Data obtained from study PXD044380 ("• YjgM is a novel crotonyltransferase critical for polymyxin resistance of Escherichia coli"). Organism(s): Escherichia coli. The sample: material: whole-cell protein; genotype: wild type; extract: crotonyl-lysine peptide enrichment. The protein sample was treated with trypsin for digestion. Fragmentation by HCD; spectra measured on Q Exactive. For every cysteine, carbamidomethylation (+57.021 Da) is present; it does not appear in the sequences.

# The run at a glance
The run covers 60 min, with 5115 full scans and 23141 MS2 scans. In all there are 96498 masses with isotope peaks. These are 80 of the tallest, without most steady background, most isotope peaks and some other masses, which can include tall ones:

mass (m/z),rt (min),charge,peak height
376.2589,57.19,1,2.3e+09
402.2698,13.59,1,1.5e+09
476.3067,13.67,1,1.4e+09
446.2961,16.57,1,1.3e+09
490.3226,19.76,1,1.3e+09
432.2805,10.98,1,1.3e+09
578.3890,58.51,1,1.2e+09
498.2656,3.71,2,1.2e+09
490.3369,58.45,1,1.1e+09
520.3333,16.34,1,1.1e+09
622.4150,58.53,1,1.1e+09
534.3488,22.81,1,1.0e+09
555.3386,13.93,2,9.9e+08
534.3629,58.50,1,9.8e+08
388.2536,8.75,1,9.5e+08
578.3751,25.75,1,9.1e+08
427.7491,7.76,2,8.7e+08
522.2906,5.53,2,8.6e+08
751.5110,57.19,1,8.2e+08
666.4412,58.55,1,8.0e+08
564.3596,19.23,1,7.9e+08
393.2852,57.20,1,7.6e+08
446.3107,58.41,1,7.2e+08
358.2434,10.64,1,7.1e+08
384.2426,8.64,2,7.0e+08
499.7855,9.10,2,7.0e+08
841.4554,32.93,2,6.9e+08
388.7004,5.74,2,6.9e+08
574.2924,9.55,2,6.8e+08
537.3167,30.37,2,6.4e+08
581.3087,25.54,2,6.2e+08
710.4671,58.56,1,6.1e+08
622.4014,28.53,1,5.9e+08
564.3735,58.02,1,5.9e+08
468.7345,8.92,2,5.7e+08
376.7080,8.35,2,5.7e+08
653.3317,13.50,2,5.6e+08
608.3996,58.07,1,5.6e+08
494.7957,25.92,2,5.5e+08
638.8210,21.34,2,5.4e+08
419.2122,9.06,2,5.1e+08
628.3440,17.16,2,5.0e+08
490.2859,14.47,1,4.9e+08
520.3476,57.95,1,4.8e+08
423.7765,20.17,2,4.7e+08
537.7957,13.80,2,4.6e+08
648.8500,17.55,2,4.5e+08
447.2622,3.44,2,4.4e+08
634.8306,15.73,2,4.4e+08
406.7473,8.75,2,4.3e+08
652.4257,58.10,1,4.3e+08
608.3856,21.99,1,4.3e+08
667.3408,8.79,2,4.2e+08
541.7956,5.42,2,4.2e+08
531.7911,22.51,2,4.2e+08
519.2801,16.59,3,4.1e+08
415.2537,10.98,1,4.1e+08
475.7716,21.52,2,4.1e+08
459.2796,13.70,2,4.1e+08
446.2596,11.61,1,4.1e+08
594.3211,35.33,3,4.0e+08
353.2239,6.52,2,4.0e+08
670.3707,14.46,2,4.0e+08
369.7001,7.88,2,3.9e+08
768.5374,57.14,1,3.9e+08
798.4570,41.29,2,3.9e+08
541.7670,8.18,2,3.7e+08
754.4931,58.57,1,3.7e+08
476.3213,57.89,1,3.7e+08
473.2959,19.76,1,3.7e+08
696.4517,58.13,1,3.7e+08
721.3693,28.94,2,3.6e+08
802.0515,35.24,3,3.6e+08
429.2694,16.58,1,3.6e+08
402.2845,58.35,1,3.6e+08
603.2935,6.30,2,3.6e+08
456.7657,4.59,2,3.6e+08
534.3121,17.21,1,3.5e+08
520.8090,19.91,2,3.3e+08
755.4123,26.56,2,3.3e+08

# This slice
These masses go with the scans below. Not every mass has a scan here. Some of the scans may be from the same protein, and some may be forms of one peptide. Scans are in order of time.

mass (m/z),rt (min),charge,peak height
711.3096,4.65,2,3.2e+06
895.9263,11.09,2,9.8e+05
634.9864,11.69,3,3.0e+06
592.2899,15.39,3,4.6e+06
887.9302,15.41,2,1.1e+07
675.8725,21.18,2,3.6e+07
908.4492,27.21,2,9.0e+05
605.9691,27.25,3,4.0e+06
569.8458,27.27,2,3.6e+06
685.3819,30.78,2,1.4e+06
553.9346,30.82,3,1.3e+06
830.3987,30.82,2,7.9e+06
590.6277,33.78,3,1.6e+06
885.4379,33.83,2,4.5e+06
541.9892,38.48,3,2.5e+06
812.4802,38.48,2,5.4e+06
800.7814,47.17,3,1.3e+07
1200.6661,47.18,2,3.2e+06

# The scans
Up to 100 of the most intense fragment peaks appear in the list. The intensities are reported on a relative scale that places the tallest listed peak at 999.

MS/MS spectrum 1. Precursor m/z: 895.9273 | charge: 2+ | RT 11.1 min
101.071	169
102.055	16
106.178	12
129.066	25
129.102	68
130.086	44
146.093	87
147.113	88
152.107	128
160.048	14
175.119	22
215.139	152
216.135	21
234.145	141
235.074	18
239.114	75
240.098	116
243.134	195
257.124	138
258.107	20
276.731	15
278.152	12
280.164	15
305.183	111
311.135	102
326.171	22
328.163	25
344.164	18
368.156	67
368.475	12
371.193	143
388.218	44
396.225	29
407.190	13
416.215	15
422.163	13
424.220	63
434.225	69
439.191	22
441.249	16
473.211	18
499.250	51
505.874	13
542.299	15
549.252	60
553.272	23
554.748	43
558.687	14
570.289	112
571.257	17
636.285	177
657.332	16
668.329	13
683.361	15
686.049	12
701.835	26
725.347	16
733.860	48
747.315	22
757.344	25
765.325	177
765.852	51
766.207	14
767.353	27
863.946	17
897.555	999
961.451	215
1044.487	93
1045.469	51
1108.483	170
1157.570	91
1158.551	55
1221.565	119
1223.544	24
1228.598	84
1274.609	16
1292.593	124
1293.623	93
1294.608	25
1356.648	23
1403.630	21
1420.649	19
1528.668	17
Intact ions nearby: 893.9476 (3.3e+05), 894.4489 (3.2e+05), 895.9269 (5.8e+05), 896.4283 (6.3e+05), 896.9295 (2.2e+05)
Best candidate: LEQQALM(ox)K(cr)ESDEASK (prob. 99%)
From: Chaperone protein ClpB (clpB, P63285)
Fragment annotation: 147.11 y1; 234.15 y2; 305.18 y3; 434.23 y4; 549.25 y5; 636.29 y6; 765.33 y7; 961.45 y8; 1108.48 y9; 554.75 y9(2+); 1221.57 y10; 1292.59 y11; 243.13 b2; 371.19 b3; 499.25 b4; 570.29 b5; 129.10 y1-H2O; 130.09 y1-NH3; 216.14 y2-H2O; 416.22 y4-H2O; 747.32 y7-H2O; 1044.49 y9-CH4SO; 1157.57 y10-CH4SO; 1403.63 y12-NH3; 701.84 y12-H2O(2+); 765.85 y13-H2O(2+); 215.14 a2; 240.10 internal EQ-H2O; 257.12 internal QQ; 258.11 internal EQ; 326.17 internal K(cr)E; 328.16 internal QQA; 344.16 internal M(ox)K(cr); 441.25 internal QQAL; 473.21 internal M(ox)K(cr)E; 101.07 imm(Q); 102.06 imm(E)

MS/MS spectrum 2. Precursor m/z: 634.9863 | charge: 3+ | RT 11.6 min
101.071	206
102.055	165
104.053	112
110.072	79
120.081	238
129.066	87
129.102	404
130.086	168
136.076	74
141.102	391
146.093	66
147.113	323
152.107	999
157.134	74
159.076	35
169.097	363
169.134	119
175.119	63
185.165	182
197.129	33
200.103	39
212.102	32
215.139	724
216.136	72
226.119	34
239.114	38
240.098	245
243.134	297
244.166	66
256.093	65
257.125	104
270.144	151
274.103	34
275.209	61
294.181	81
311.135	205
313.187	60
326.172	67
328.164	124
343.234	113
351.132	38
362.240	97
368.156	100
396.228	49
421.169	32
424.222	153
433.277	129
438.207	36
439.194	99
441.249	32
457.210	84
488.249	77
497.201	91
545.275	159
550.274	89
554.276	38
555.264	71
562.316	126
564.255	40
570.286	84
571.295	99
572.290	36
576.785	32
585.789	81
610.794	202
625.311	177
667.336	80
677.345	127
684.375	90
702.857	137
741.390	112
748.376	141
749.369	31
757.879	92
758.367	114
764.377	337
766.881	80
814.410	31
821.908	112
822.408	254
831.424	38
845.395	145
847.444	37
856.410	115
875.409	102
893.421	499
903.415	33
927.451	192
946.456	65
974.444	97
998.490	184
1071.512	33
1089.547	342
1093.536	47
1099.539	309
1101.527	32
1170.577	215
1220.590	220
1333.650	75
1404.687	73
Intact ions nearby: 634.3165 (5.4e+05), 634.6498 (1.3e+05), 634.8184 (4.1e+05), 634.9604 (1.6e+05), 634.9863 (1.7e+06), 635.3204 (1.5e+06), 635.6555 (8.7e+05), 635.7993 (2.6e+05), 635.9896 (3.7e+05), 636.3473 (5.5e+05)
Compared with scan 1, the neutral mass is about 112.10 Da heavier. Shared peaks include scan 1's b2, b5 and y1. Moved by the same mass, divided by the ion's charge: that scan's y9 to 1220.59 (y10 here), y9(2+) to 610.79 (y10(2+) here), y10 to 1333.65 (y11 here), y11 to 1404.69 (y12 here).
Best candidate: LEQQALMK(cr)ESDEASKK (prob. 99%)
From: Chaperone protein ClpB (clpB, P63285)
Fragment annotation: 147.11 y1; 275.21 y2; 362.24 y3; 433.28 y4; 562.32 y5; 677.35 y6; 764.38 y7; 893.42 y8; 1089.55 y9; 545.28 y9(2+); 1220.59 y10; 610.79 y10(2+); 1333.65 y11; 667.34 y11(2+); 1404.69 y12; 702.86 y12(2+); 766.88 y13(2+); 554.28 y14(3+); 243.13 b2; 570.29 b5; 814.41 b7; 129.10 y1-H2O; 130.09 y1-NH3; 875.41 y8-H2O; 438.21 y8-H2O(2+); 757.88 y13-H2O(2+); 758.37 y13-NH3(2+); 821.91 y14-H2O(2+); 822.41 y14-NH3(2+); 215.14 a2; 313.19 internal QAL; 328.16 internal QQA; 441.25 internal LMK(cr); 457.21 internal MK(cr)E; 101.07 imm(Q); 102.06 imm(E); 104.05 imm(M)
Likely co-fragmented peptide: ASDFVLAM(ox)GQGR, charge 2, m/z 634.31; its peaks: 159.08 b2; 175.12 y1; 274.10 b3; 421.17 b4; 564.26 y5; 748.38 y7; 847.44 y8

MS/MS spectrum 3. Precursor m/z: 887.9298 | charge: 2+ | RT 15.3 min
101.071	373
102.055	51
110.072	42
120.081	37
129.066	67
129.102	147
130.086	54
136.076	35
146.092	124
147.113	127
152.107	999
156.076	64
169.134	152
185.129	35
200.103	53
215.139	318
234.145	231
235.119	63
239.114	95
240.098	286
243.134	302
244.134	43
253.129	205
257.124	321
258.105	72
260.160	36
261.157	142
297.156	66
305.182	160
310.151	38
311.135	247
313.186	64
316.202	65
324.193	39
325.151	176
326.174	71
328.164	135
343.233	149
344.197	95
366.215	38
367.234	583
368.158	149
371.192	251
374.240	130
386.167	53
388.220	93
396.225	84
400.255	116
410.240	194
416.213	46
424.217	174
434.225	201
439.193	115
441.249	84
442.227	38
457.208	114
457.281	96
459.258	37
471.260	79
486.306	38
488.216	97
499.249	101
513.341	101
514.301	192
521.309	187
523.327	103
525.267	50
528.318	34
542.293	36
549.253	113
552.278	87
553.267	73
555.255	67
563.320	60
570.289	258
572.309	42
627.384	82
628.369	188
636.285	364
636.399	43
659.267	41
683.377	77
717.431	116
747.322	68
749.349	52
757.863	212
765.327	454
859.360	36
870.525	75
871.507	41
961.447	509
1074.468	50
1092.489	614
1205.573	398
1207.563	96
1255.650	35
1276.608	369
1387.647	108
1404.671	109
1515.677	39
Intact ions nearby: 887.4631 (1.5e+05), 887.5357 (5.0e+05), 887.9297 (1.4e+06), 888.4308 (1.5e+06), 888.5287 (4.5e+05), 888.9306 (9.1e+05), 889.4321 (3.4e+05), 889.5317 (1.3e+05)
Relative to scan 1, the neutral mass is about 15.99 Da lighter. The peaks in common include scan 1's y1, y2, y3, y4, y5, y6, y7 and y8. Moved by the same mass: that scan's y9 to 1092.49, y10 to 1205.57, y11 to 1276.61.
Best candidate: LEQQALMK(cr)ESDEASK (prob. 99%)
From: Chaperone protein ClpB (clpB, P63285)
Fragment annotation: 147.11 y1; 234.15 y2; 305.18 y3; 434.23 y4; 549.25 y5; 636.29 y6; 765.33 y7; 961.45 y8; 1092.49 y9; 1205.57 y10; 1276.61 y11; 1404.67 y12; 243.13 b2; 371.19 b3; 499.25 b4; 570.29 b5; 683.38 b6; 129.10 y1-H2O; 130.09 y1-NH3; 416.21 y4-H2O; 747.32 y7-H2O; 1074.47 y9-H2O; 1387.65 y12-NH3; 757.86 y13-H2O(2+); 552.28 b5-H2O; 553.27 b5-NH3; 215.14 a2; 471.26 a4; 542.29 a5; 313.19 internal QAL; 328.16 internal QQA; 368.16 internal EQQ-H2O; 386.17 internal EQQ; 441.25 internal QQAL; 457.21 internal MK(cr)E; 101.07 imm(Q); 102.06 imm(E)

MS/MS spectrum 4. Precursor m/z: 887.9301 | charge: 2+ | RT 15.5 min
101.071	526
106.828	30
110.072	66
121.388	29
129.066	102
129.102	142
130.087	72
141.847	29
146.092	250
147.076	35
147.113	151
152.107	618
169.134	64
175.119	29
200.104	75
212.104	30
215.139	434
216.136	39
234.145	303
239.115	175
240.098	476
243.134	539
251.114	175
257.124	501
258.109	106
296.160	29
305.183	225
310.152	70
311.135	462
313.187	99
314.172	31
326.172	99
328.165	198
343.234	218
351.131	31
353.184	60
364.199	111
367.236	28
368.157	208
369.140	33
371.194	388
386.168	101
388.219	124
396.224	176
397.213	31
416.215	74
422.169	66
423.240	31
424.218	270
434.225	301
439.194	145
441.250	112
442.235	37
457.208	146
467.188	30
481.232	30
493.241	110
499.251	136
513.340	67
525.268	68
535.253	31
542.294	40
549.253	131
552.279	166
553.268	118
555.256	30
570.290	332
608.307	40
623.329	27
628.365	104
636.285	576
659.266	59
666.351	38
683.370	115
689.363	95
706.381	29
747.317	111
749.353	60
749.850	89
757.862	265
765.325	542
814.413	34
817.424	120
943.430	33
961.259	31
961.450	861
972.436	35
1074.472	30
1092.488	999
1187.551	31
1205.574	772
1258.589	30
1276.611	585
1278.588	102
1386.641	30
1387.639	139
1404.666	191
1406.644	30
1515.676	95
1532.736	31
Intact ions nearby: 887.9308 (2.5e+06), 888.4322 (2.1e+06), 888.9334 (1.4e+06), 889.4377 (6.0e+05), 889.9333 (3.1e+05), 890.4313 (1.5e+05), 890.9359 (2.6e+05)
The same precursor as scan 3 and at about the same time. Recurring here: scan 3's y5, y6, y7, y8, y9, y10, y11 and y12.
Best candidate: LEQQALMK(cr)ESDEASK (prob. 99%)
From: Chaperone protein ClpB (clpB, P63285)
Fragment annotation: 147.11 y1; 234.15 y2; 305.18 y3; 434.23 y4; 549.25 y5; 636.29 y6; 765.33 y7; 961.45 y8; 481.23 y8(2+); 1092.49 y9; 1205.57 y10; 1276.61 y11; 1404.67 y12; 1532.74 y13; 243.13 b2; 371.19 b3; 499.25 b4; 570.29 b5; 683.37 b6; 814.41 b7; 129.10 y1-H2O; 130.09 y1-NH3; 216.14 y2-H2O; 416.22 y4-H2O; 747.32 y7-H2O; 943.43 y8-H2O; 1074.47 y9-H2O; 1387.64 y12-NH3; 757.86 y13-H2O(2+); 353.18 b3-H2O; 552.28 b5-H2O; 553.27 b5-NH3; 666.35 b6-NH3; 215.14 a2; 542.29 a5; 200.10 internal QA; 240.10 internal EQ-H2O; 257.12 internal QQ; 258.11 internal EQ; 313.19 internal QAL; 326.17 internal K(cr)E; 328.17 internal QQA; 368.16 internal EQQ-H2O; 386.17 internal EQQ; 441.25 internal QQAL; 457.21 internal EQQA; 101.07 imm(Q)

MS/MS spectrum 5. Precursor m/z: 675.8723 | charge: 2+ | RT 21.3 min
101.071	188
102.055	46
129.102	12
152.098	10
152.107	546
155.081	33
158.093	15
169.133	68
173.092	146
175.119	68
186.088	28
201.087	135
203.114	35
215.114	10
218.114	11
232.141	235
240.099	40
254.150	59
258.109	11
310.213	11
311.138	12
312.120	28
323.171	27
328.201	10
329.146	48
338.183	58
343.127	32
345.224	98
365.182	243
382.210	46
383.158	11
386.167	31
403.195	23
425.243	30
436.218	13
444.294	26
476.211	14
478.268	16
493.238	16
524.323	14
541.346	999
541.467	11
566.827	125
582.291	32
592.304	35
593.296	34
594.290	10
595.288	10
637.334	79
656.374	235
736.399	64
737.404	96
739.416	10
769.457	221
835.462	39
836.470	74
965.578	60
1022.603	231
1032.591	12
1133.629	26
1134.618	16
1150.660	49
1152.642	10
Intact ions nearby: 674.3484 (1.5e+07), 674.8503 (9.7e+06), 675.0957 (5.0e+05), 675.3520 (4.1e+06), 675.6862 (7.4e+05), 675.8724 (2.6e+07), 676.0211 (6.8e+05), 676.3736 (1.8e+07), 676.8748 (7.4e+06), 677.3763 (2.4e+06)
Best candidate: AEQGK(cr)LDPVIGR (prob. 99%)
From: Chaperone protein ClpB (clpB, P63285)
Fragment annotation: 175.12 y1; 232.14 y2; 345.22 y3; 444.29 y4; 541.35 y5; 656.37 y6; 769.46 y7; 965.58 y8; 1022.60 y9; 1150.66 y10; 201.09 b2; 329.15 b3; 386.17 b4; 582.29 b5; 158.09 y1-NH3; 215.11 y2-NH3; 328.20 y3-NH3; 524.32 y5-NH3; 1133.63 y10-NH3; 566.83 y10-H2O(2+); 311.14 b3-H2O; 312.12 b3-NH3; 173.09 a2; 186.09 internal QG; 240.10 internal EQ-H2O; 254.15 internal GK(cr); 258.11 internal EQ; 310.21 internal K(cr)L; 382.21 internal QGK(cr); 425.24 internal K(cr)LD; 101.07 imm(Q); 102.06 imm(E)

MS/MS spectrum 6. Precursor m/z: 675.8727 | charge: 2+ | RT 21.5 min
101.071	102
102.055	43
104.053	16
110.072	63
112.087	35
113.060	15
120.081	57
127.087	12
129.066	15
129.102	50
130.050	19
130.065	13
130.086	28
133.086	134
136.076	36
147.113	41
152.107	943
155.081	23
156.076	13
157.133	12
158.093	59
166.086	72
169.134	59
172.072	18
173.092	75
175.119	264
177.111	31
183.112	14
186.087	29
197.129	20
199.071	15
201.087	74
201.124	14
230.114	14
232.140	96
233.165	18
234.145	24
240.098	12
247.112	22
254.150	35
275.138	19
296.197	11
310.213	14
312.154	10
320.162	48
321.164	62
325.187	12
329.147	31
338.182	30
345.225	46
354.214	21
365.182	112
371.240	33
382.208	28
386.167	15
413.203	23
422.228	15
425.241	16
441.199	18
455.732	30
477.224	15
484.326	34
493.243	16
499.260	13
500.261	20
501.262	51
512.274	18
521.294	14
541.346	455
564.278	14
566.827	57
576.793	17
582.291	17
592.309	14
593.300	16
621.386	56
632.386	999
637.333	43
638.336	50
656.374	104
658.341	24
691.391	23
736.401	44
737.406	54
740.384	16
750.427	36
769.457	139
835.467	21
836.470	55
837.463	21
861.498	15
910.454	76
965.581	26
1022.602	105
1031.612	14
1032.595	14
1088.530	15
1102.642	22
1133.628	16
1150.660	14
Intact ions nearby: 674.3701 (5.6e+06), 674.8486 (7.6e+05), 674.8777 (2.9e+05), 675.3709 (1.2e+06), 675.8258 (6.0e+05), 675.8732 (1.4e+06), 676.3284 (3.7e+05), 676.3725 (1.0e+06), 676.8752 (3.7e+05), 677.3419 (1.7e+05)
Same precursor as scan 5 and at about the same time. Shared peaks include that scan's y2, y3, y5, y6, y7, y8, y9 and y10.
Best candidate: AEQGK(cr)LDPVIGR (prob. 99%)
From: Chaperone protein ClpB (clpB, P63285)
Fragment annotation: 175.12 y1; 232.14 y2; 345.23 y3; 541.35 y5; 656.37 y6; 769.46 y7; 965.58 y8; 1022.60 y9; 1150.66 y10; 201.09 b2; 329.15 b3; 386.17 b4; 582.29 b5; 158.09 y1-NH3; 1133.63 y10-NH3; 566.83 y10-H2O(2+); 564.28 b5-H2O; 173.09 a2; 310.21 internal PVI; 312.15 internal DPV; 382.21 internal QGK(cr); 425.24 internal K(cr)LD; 101.07 imm(Q); 102.06 imm(E); 112.09 imm(R-NH3)

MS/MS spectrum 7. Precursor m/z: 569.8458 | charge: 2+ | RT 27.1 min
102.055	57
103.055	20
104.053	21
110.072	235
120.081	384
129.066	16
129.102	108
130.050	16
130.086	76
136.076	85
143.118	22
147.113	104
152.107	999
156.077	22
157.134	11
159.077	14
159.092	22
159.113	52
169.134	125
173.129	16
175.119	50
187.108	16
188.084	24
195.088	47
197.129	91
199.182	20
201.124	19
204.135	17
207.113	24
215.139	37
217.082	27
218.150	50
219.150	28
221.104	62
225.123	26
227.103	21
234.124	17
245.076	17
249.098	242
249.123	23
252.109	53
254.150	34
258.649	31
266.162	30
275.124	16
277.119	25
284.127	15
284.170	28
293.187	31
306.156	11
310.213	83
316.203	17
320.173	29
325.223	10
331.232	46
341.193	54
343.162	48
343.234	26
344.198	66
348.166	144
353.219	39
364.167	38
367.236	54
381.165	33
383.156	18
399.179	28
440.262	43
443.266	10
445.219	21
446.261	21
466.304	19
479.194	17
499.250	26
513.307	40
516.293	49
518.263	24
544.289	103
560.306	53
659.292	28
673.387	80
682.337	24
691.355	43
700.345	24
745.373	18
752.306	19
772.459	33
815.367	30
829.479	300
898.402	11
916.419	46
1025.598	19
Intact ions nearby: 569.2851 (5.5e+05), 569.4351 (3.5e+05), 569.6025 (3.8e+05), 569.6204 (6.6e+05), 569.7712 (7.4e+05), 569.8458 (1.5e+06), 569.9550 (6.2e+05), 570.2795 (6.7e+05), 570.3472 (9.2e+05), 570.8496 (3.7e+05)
Best candidate: LK(cr)GVLNDLAK (prob. 99%)
From: Chaperone protein ClpB (clpB, P63285)
Fragment annotation: 147.11 y1; 218.15 y2; 331.23 y3; 446.26 y4; 560.31 y5; 673.39 y6; 772.46 y7; 829.48 y8; 1025.60 y9; 513.31 y9(2+); 310.21 b2; 367.24 b3; 466.30 b4; 129.10 y1-H2O; 130.09 y1-NH3; 201.12 y2-NH3; 293.19 b2-NH3

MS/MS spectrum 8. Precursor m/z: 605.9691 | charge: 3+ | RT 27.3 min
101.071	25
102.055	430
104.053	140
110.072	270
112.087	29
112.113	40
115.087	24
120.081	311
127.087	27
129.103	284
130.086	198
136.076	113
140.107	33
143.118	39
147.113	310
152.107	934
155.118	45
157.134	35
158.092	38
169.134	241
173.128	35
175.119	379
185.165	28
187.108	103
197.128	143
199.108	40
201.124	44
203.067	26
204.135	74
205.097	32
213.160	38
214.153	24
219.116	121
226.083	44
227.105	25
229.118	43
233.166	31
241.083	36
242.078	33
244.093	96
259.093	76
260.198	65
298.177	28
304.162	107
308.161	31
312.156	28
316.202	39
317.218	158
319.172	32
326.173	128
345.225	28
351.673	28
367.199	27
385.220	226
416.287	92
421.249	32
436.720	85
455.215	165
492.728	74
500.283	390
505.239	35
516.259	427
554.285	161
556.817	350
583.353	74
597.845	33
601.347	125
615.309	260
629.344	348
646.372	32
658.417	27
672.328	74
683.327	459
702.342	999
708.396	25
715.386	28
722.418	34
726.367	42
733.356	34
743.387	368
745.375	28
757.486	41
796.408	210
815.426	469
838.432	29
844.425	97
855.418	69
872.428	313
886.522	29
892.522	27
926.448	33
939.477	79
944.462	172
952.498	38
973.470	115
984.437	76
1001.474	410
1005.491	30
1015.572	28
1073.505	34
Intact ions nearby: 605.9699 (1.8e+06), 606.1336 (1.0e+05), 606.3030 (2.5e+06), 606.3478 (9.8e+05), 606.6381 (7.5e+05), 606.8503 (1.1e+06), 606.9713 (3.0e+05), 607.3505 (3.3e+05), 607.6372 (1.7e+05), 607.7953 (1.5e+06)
Best candidate: RLDMLNEELSDK(cr)ER (prob. 99%)
From: Chaperone protein ClpB (clpB, P63285)
Fragment annotation: 175.12 y1; 304.16 y2; 500.28 y3; 615.31 y4; 308.16 y4(2+); 702.34 y5; 351.67 y5(2+); 815.43 y6; 944.46 y7; 1073.51 y8; 385.22 b3; 516.26 b4; 629.34 b5; 743.39 b6; 872.43 b7; 436.72 b7(2+); 1001.47 b8; 158.09 y1-NH3; 127.09 b2-NH3(2+); 726.37 b6-NH3; 984.44 b8-NH3; 492.73 b8-NH3(2+); 601.35 a5; 173.13 internal LS-CO; 201.12 internal LS; 203.07 internal SD; 226.08 internal NE-H2O; 229.12 internal LD; 241.08 internal EE-H2O; 244.09 internal NE; 259.09 internal EE; 298.18 internal K(cr)E-CO; 312.16 internal DK(cr); 326.17 internal K(cr)E; 102.06 imm(E); 104.05 imm(M); 112.09 imm(R-NH3)

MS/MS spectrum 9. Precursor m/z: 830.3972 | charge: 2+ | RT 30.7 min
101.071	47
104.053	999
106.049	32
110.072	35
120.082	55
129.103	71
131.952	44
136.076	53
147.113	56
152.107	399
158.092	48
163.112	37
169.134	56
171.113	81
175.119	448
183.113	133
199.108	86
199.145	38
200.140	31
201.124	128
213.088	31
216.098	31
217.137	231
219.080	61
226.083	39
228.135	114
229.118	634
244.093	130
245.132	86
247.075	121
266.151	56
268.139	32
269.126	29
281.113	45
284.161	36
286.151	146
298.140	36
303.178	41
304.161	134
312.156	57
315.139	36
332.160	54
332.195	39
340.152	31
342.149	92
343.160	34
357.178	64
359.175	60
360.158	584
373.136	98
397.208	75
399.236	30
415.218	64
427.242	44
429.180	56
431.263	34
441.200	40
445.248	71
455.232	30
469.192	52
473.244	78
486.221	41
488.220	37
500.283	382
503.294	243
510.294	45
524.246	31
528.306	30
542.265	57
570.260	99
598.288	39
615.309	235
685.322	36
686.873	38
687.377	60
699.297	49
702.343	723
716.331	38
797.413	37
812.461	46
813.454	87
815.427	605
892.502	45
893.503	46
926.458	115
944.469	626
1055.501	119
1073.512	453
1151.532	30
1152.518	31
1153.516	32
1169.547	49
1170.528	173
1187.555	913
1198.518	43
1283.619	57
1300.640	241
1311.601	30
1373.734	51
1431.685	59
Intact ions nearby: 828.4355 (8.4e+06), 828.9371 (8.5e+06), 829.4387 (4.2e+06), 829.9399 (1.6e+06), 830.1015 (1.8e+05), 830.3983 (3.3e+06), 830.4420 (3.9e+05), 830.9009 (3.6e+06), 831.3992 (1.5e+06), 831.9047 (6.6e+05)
Relative to scan 8, this peptide measures about 156.11 Da lighter. Recurring here: that scan's y1, y2, y3, y4, y5, y6, y7 and y8. Moved by the same mass: scan 8's b3 to 229.12 (b2 here), b4 to 360.16 (b3 here), b5 to 473.24 (b4 here), b7 to 716.33 (b6 here).
Best candidate: LDMLNEELSDK(cr)ER (prob. 99%)
From: Chaperone protein ClpB (clpB, P63285)
Fragment annotation: 175.12 y1; 304.16 y2; 500.28 y3; 615.31 y4; 702.34 y5; 815.43 y6; 944.47 y7; 1073.51 y8; 1187.56 y9; 1300.64 y10; 1431.69 y11; 229.12 b2; 360.16 b3; 473.24 b4; 716.33 b6; 158.09 y1-NH3; 286.15 y2-H2O; 598.29 y4-NH3; 685.32 y5-NH3; 797.41 y6-H2O; 926.46 y7-H2O; 1055.50 y8-H2O; 1169.55 y9-H2O; 1170.53 y9-NH3; 1283.62 y10-NH3; 342.15 b3-H2O; 455.23 b4-H2O; 570.26 b5-NH3; 699.30 b6-NH3; 201.12 a2; 445.25 a4; 200.14 internal LN-CO; 216.10 internal NE-CO; 217.14 internal ML-CO; 219.08 internal DM-CO; 226.08 internal NE-H2O; 228.14 internal LN; 244.09 internal NE; 245.13 internal ML; 247.08 internal DM; 284.16 internal DK(cr)-CO; 312.16 internal DK(cr); 357.18 internal LNE; 359.18 internal MLN; 373.14 internal NEE; 441.20 internal DK(cr)E; 486.22 internal LNEE; 488.22 internal MLNE; 104.05 imm(M)

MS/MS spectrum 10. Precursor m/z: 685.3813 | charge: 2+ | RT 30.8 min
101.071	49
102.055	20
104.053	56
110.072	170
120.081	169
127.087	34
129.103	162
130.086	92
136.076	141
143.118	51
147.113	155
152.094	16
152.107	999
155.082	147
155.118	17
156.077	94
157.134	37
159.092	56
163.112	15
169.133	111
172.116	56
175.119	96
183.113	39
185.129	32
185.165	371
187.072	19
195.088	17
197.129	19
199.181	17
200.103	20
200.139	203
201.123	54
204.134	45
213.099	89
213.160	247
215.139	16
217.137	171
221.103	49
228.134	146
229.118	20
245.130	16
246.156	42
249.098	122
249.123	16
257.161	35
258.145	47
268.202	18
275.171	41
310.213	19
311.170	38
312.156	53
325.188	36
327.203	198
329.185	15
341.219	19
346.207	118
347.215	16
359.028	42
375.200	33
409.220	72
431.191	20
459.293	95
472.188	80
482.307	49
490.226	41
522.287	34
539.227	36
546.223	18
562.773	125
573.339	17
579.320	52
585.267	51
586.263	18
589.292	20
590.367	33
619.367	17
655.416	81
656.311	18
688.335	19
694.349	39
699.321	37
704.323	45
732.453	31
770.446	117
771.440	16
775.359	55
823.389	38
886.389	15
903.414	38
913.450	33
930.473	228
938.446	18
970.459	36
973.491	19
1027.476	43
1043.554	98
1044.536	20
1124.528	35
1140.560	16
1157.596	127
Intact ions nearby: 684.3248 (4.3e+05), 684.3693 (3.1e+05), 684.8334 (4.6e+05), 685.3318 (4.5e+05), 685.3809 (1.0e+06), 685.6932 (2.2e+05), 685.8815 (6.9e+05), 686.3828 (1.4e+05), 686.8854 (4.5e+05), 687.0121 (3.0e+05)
Best candidate: VLNLCDK(cr)LAQK (prob. 99%)
From: Chaperone protein ClpB (clpB, P63285)
Fragment annotation: 147.11 y1; 275.17 y2; 346.21 y3; 459.29 y4; 655.42 y5; 770.45 y6; 930.47 y7; 1043.55 y8; 522.29 y8(2+); 1157.60 y9; 213.16 b2; 327.20 b3; 129.10 y1-H2O; 130.09 y1-NH3; 257.16 y2-H2O; 258.15 y2-NH3; 329.19 y3-NH3; 913.45 y7-NH3; 1140.56 y9-NH3; 185.17 a2; 341.22 internal LNL; 472.19 internal CDK(cr); 585.27 internal LCDK(cr); 101.07 imm(Q)

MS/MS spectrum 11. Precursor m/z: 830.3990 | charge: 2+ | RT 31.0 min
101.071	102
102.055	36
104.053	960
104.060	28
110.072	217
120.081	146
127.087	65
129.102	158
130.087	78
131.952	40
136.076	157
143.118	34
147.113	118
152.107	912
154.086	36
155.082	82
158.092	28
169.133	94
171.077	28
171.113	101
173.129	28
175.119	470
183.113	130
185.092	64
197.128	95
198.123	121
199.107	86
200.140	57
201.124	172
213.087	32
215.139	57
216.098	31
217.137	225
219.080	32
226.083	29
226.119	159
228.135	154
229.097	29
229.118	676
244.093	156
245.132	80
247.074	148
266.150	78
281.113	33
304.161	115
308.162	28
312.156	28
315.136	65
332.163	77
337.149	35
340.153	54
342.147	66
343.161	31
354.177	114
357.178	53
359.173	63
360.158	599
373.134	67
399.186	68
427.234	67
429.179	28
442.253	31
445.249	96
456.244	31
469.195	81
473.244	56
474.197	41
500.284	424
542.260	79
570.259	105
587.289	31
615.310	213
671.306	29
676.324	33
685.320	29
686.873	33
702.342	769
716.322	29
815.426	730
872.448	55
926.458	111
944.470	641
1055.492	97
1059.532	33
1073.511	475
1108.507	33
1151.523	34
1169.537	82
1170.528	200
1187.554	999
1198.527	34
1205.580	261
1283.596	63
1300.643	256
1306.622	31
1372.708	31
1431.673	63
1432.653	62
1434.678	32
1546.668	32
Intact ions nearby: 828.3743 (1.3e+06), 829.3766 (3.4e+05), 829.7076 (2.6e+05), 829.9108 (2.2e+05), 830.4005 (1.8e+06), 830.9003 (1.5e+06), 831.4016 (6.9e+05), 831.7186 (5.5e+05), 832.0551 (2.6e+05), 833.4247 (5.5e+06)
The same precursor as scan 9 and at about the same time. Recurring here: that scan's y4, y5, y6, y7, y8, y9, y10 and y11.
Best candidate: LDMLNEELSDK(cr)ER (prob. 99%)
From: Chaperone protein ClpB (clpB, P63285)
Fragment annotation: 175.12 y1; 304.16 y2; 500.28 y3; 615.31 y4; 702.34 y5; 815.43 y6; 944.47 y7; 1073.51 y8; 1187.55 y9; 1300.64 y10; 1431.67 y11; 229.12 b2; 360.16 b3; 473.24 b4; 587.29 b5; 716.32 b6; 158.09 y1-NH3; 685.32 y5-NH3; 926.46 y7-H2O; 1055.49 y8-H2O; 1169.54 y9-H2O; 1170.53 y9-NH3; 342.15 b3-H2O; 570.26 b5-NH3; 201.12 a2; 332.16 a3; 445.25 a4; 200.14 internal LN-CO; 216.10 internal NE-CO; 217.14 internal ML-CO; 219.08 internal DM-CO; 226.08 internal NE-H2O; 228.14 internal LN; 244.09 internal NE; 245.13 internal ML; 247.07 internal DM; 312.16 internal DK(cr); 357.18 internal LNE; 359.17 internal MLN; 373.13 internal NEE; 399.19 internal SDK(cr); 102.06 imm(E); 104.05 imm(M)

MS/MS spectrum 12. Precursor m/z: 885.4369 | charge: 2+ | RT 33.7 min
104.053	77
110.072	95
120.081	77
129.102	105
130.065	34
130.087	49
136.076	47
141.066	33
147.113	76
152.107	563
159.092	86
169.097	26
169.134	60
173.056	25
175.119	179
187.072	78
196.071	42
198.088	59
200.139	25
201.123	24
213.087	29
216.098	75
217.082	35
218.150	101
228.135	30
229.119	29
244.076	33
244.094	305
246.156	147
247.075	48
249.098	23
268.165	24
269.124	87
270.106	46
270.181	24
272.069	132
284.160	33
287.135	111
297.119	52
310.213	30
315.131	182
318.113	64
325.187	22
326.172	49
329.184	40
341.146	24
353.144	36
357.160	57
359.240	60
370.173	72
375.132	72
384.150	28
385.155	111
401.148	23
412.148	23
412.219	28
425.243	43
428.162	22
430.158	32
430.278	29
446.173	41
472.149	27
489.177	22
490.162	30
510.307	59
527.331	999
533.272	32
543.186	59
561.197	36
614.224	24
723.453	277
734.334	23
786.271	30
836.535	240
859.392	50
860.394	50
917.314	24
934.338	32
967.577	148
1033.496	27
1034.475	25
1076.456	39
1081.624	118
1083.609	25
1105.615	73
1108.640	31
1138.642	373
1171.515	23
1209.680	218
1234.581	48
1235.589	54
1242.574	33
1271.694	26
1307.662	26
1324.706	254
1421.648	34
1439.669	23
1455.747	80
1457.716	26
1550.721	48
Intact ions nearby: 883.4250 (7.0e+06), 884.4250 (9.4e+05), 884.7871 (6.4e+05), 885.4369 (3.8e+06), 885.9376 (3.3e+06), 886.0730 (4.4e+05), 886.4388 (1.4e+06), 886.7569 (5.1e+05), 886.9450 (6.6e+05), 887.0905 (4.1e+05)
Best candidate: ADGAMDAGNMLK(cr)PALAR (prob. 99%)
From: Chaperone protein ClpB (clpB, P63285)
Fragment annotation: 175.12 y1; 246.16 y2; 359.24 y3; 430.28 y4; 527.33 y5; 723.45 y6; 836.54 y7; 967.58 y8; 1081.62 y9; 1138.64 y10; 1209.68 y11; 1324.71 y12; 1455.75 y13; 187.07 b2; 244.09 b3; 315.13 b4; 446.17 b5; 561.20 b6; 934.34 b10; 510.31 y5-NH3; 297.12 b4-H2O; 428.16 b5-H2O; 543.19 b6-H2O; 614.22 b7-H2O; 786.27 b9-NH3; 917.31 b10-NH3; 216.10 a3; 287.14 a4; 169.10 internal PA; 173.06 internal DG; 247.08 internal MD; 310.21 internal LK(cr); 318.11 internal AMD; 375.13 internal DGAM; 104.05 imm(M)

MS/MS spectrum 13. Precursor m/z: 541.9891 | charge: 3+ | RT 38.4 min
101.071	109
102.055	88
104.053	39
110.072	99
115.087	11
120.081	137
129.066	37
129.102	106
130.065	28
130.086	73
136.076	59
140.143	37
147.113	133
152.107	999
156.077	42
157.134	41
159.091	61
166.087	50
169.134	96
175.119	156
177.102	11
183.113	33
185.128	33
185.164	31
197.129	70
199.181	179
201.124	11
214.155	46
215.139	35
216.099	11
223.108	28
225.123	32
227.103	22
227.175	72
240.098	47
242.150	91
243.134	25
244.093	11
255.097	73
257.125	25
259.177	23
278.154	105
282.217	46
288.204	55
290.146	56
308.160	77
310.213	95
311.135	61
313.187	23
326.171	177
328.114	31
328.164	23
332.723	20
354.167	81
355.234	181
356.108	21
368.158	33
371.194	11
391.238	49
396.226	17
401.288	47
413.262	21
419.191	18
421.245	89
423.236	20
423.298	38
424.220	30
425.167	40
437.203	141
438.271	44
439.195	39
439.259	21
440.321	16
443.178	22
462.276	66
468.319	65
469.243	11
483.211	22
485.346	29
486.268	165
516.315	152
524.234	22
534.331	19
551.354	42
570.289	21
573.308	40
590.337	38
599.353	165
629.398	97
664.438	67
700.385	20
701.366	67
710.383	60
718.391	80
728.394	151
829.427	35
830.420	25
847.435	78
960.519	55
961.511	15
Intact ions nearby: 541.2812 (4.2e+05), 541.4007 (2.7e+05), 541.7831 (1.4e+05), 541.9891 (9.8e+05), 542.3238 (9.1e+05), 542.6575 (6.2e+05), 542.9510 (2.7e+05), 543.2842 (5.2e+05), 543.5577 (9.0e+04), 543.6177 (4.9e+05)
Best candidate: IIQLK(cr)LEQQALMK (prob. 99%)
From: Chaperone protein ClpB (clpB, P63285)
Fragment annotation: 147.11 y1; 278.15 y2; 391.24 y3; 462.28 y4; 590.34 y5; 718.39 y6; 847.44 y7; 424.22 y7(2+); 960.52 y8; 227.18 b2; 355.23 b3; 468.32 b4; 664.44 b5; 332.72 b5(2+); 129.10 y1-H2O; 130.09 y1-NH3; 573.31 y5-NH3; 701.37 y6-NH3; 829.43 y7-H2O; 199.18 a2; 440.32 a4; 313.19 internal QAL; 328.16 internal QQA; 371.19 internal LEQ; 421.25 internal K(cr)LE-H2O; 423.30 internal LK(cr)L; 438.27 internal QLK(cr); 439.26 internal K(cr)LE; 551.35 internal IQLK(cr); 101.07 imm(Q); 102.06 imm(E); 104.05 imm(M)

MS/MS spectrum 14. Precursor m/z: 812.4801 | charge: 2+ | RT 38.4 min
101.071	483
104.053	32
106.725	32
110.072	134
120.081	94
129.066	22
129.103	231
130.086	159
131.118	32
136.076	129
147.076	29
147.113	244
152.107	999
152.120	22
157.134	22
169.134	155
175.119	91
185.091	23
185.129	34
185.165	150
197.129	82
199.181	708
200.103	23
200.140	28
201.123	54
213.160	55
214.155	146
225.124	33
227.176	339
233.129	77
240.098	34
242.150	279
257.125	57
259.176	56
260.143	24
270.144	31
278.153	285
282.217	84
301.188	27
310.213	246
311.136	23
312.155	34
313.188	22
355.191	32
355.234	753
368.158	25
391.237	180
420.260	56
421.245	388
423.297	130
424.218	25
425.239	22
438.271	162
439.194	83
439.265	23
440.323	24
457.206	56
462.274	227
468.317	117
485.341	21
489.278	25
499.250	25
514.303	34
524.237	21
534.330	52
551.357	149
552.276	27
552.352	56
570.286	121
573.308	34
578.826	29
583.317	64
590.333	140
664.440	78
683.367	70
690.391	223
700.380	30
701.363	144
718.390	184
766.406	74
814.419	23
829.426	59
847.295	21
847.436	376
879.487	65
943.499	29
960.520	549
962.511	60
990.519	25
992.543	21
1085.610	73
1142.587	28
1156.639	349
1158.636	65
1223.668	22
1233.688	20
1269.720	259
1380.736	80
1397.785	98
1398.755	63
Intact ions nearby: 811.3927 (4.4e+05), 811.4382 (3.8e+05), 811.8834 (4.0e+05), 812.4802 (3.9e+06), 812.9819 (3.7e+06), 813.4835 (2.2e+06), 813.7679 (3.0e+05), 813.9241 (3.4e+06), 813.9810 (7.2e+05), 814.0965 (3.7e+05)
Same neutral mass as scan 13, at another charge and at about the same time. Recurring here: that scan's y2, y3, y4, y5, y6, y7, y7(2+) and y8.
Best candidate: IIQLK(cr)LEQQALMK (prob. 99%)
From: Chaperone protein ClpB (clpB, P63285)
Fragment annotation: 147.11 y1; 278.15 y2; 391.24 y3; 462.27 y4; 590.33 y5; 718.39 y6; 847.44 y7; 424.22 y7(2+); 960.52 y8; 1156.64 y9; 578.83 y9(2+); 1269.72 y10; 1397.79 y11; 227.18 b2; 355.23 b3; 468.32 b4; 664.44 b5; 129.10 y1-H2O; 130.09 y1-NH3; 260.14 y2-H2O; 573.31 y5-NH3; 701.36 y6-NH3; 829.43 y7-H2O; 943.50 y8-NH3; 690.39 y11-H2O(2+); 199.18 a2; 440.32 a4; 157.13 internal AL-CO; 185.13 internal AL; 200.10 internal QA; 214.16 internal IQ-CO; 242.15 internal IQ; 257.13 internal QQ; 282.22 internal LK(cr)-CO; 310.21 internal LK(cr); 313.19 internal QAL; 423.30 internal LK(cr)L; 438.27 internal QLK(cr); 457.21 internal EQQA; 499.25 internal LEQQ; 551.36 internal IQLK(cr); 101.07 imm(Q); 104.05 imm(M)

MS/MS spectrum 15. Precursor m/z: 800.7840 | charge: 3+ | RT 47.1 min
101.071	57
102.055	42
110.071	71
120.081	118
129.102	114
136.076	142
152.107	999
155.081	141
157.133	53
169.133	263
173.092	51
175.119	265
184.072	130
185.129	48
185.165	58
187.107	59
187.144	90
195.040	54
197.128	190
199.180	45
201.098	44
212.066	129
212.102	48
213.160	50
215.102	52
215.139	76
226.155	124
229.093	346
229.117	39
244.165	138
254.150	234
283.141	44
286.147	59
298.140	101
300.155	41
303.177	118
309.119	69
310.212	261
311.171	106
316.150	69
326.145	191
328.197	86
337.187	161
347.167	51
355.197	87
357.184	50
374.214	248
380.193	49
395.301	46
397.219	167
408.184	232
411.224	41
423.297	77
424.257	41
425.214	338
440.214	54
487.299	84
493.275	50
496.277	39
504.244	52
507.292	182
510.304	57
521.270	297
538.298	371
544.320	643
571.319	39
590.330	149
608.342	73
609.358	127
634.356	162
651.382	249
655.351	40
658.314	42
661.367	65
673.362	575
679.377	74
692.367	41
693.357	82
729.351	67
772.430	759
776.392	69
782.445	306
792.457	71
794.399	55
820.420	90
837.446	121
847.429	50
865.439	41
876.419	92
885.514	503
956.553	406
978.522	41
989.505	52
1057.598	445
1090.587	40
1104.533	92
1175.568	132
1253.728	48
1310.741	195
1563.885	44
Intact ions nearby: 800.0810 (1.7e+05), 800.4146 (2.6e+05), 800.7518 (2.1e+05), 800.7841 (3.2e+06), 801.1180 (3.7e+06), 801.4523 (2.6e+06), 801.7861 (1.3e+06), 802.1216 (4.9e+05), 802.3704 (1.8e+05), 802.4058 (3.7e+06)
Best candidate: NNPVLIGEPGVGK(cr)TAIVEGLAQR (prob. 99%)
From: Chaperone protein ClpB (clpB, P63285)
Fragment annotation: 175.12 y1; 303.18 y2; 374.21 y3; 487.30 y4; 544.32 y5; 673.36 y6; 337.19 y6(2+); 772.43 y7; 885.51 y8; 956.55 y9; 1057.60 y10; 1253.73 y11; 1310.74 y12; 1563.89 y15; 782.45 y15(2+); 229.09 b2; 326.15 b3; 425.21 b4; 538.30 b5; 651.38 b6; 837.45 b8; 1090.59 b11; 357.18 y3-NH3; 655.35 y6-H2O; 212.07 b2-NH3; 309.12 b3-NH3; 408.18 b4-NH3; 521.27 b5-NH3; 634.36 b6-NH3; 820.42 b8-NH3; 201.10 a2; 397.22 a4; 510.30 a5; 155.08 internal PG; 157.13 internal AI-CO; 169.13 internal PV-CO; 173.09 internal TA; 185.13 internal AI; 185.17 internal VL-CO; 197.13 internal PV; 212.10 internal NP; 213.16 internal VL; 226.16 internal GK(cr)-CO; 229.12 internal VE; 254.15 internal GK(cr); 300.16 internal IGE; 310.21 internal PVL; 311.17 internal NPV; 355.20 internal GK(cr)T; 423.30 internal PVLI; 424.26 internal NPVL; 507.29 internal PGVGK(cr); 608.34 internal PGVGK(cr)T; 609.36 internal PVLIGE; 101.07 imm(Q); 102.06 imm(E)

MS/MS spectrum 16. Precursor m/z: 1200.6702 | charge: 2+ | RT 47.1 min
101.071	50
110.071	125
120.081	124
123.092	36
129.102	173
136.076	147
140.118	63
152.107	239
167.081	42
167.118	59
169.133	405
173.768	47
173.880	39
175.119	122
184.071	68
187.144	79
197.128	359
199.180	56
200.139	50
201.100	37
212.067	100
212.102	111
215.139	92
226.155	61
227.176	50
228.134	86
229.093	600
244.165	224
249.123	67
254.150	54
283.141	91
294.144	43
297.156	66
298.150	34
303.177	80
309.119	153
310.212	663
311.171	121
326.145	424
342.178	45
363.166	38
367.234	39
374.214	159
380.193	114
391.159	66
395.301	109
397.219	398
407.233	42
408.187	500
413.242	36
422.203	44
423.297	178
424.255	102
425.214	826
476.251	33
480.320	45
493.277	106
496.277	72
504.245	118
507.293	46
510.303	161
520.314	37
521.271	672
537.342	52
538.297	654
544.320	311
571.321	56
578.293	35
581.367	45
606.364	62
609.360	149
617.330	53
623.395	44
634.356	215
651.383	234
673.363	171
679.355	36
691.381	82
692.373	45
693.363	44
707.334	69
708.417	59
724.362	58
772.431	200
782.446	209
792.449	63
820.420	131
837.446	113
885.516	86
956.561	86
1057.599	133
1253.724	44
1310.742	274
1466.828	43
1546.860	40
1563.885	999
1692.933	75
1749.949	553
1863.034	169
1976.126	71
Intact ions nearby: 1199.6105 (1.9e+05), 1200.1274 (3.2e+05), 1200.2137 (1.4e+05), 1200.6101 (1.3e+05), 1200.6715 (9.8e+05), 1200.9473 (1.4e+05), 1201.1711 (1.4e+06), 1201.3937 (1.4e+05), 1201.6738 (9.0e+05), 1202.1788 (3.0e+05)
Same neutral mass as scan 15, at another charge and at about the same time. Shared peaks include that scan's y6, y7, y8, y10, y11, y12, y15 and y15(2+).
Best candidate: NNPVLIGEPGVGK(cr)TAIVEGLAQR (prob. 99%)
From: Chaperone protein ClpB (clpB, P63285)
Fragment annotation: 175.12 y1; 303.18 y2; 374.21 y3; 544.32 y5; 673.36 y6; 772.43 y7; 885.52 y8; 1057.60 y10; 1253.72 y11; 1310.74 y12; 1466.83 y14; 1563.89 y15; 782.45 y15(2+); 1692.93 y16; 1749.95 y17; 1863.03 y18; 1976.13 y19; 229.09 b2; 326.15 b3; 425.21 b4; 538.30 b5; 651.38 b6; 837.45 b8; 1546.86 y15-NH3; 212.07 b2-NH3; 309.12 b3-NH3; 408.19 b4-NH3; 521.27 b5-NH3; 634.36 b6-NH3; 691.38 b7-NH3; 820.42 b8-NH3; 201.10 a2; 298.15 a3; 397.22 a4; 510.30 a5; 169.13 internal PV-CO; 197.13 internal PV; 199.18 internal LI-CO; 212.10 internal NP; 226.16 internal GK(cr)-CO; 227.18 internal LI; 254.15 internal GK(cr); 310.21 internal PVL; 311.17 internal NPV; 413.24 internal LIGE; 423.30 internal PVLI; 424.26 internal NPVL; 480.32 internal PVLIG; 507.29 internal PGVGK(cr); 609.36 internal PVLIGE; 101.07 imm(Q)

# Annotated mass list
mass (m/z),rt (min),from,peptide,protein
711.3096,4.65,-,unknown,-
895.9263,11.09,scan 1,LEQQALM(ox)K(cr)ESDEASK,clpB
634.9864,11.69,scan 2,LEQQALMK(cr)ESDEASKK,clpB
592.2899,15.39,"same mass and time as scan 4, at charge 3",LEQQALMK(cr)ESDEASK,clpB
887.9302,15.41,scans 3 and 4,LEQQALMK(cr)ESDEASK,clpB
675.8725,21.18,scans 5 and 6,AEQGK(cr)LDPVIGR,clpB
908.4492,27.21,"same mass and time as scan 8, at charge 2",RLDMLNEELSDK(cr)ER,clpB
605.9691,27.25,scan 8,RLDMLNEELSDK(cr)ER,clpB
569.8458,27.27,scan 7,LK(cr)GVLNDLAK,clpB
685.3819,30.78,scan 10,VLNLCDK(cr)LAQK,clpB
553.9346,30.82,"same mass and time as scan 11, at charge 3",LDMLNEELSDK(cr)ER,clpB
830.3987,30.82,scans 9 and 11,LDMLNEELSDK(cr)ER,clpB
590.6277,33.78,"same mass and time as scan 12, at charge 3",ADGAMDAGNMLK(cr)PALAR,clpB
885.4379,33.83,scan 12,ADGAMDAGNMLK(cr)PALAR,clpB
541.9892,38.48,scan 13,IIQLK(cr)LEQQALMK,clpB
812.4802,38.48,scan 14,IIQLK(cr)LEQQALMK,clpB
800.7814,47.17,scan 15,NNPVLIGEPGVGK(cr)TAIVEGLAQR,clpB
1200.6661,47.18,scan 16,NNPVLIGEPGVGK(cr)TAIVEGLAQR,clpB

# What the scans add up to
- Scans 1, 2, 3, 4, 5, 6, 7, 8, 9, 10, 11, 12, 13, 14, 15 and 16: 10 peptides of Chaperone protein ClpB (clpB, P63285). These scans cover residues 90-100, 172-183, 200-222, 259-268, 289-305 and 419-453 of its 857 residues.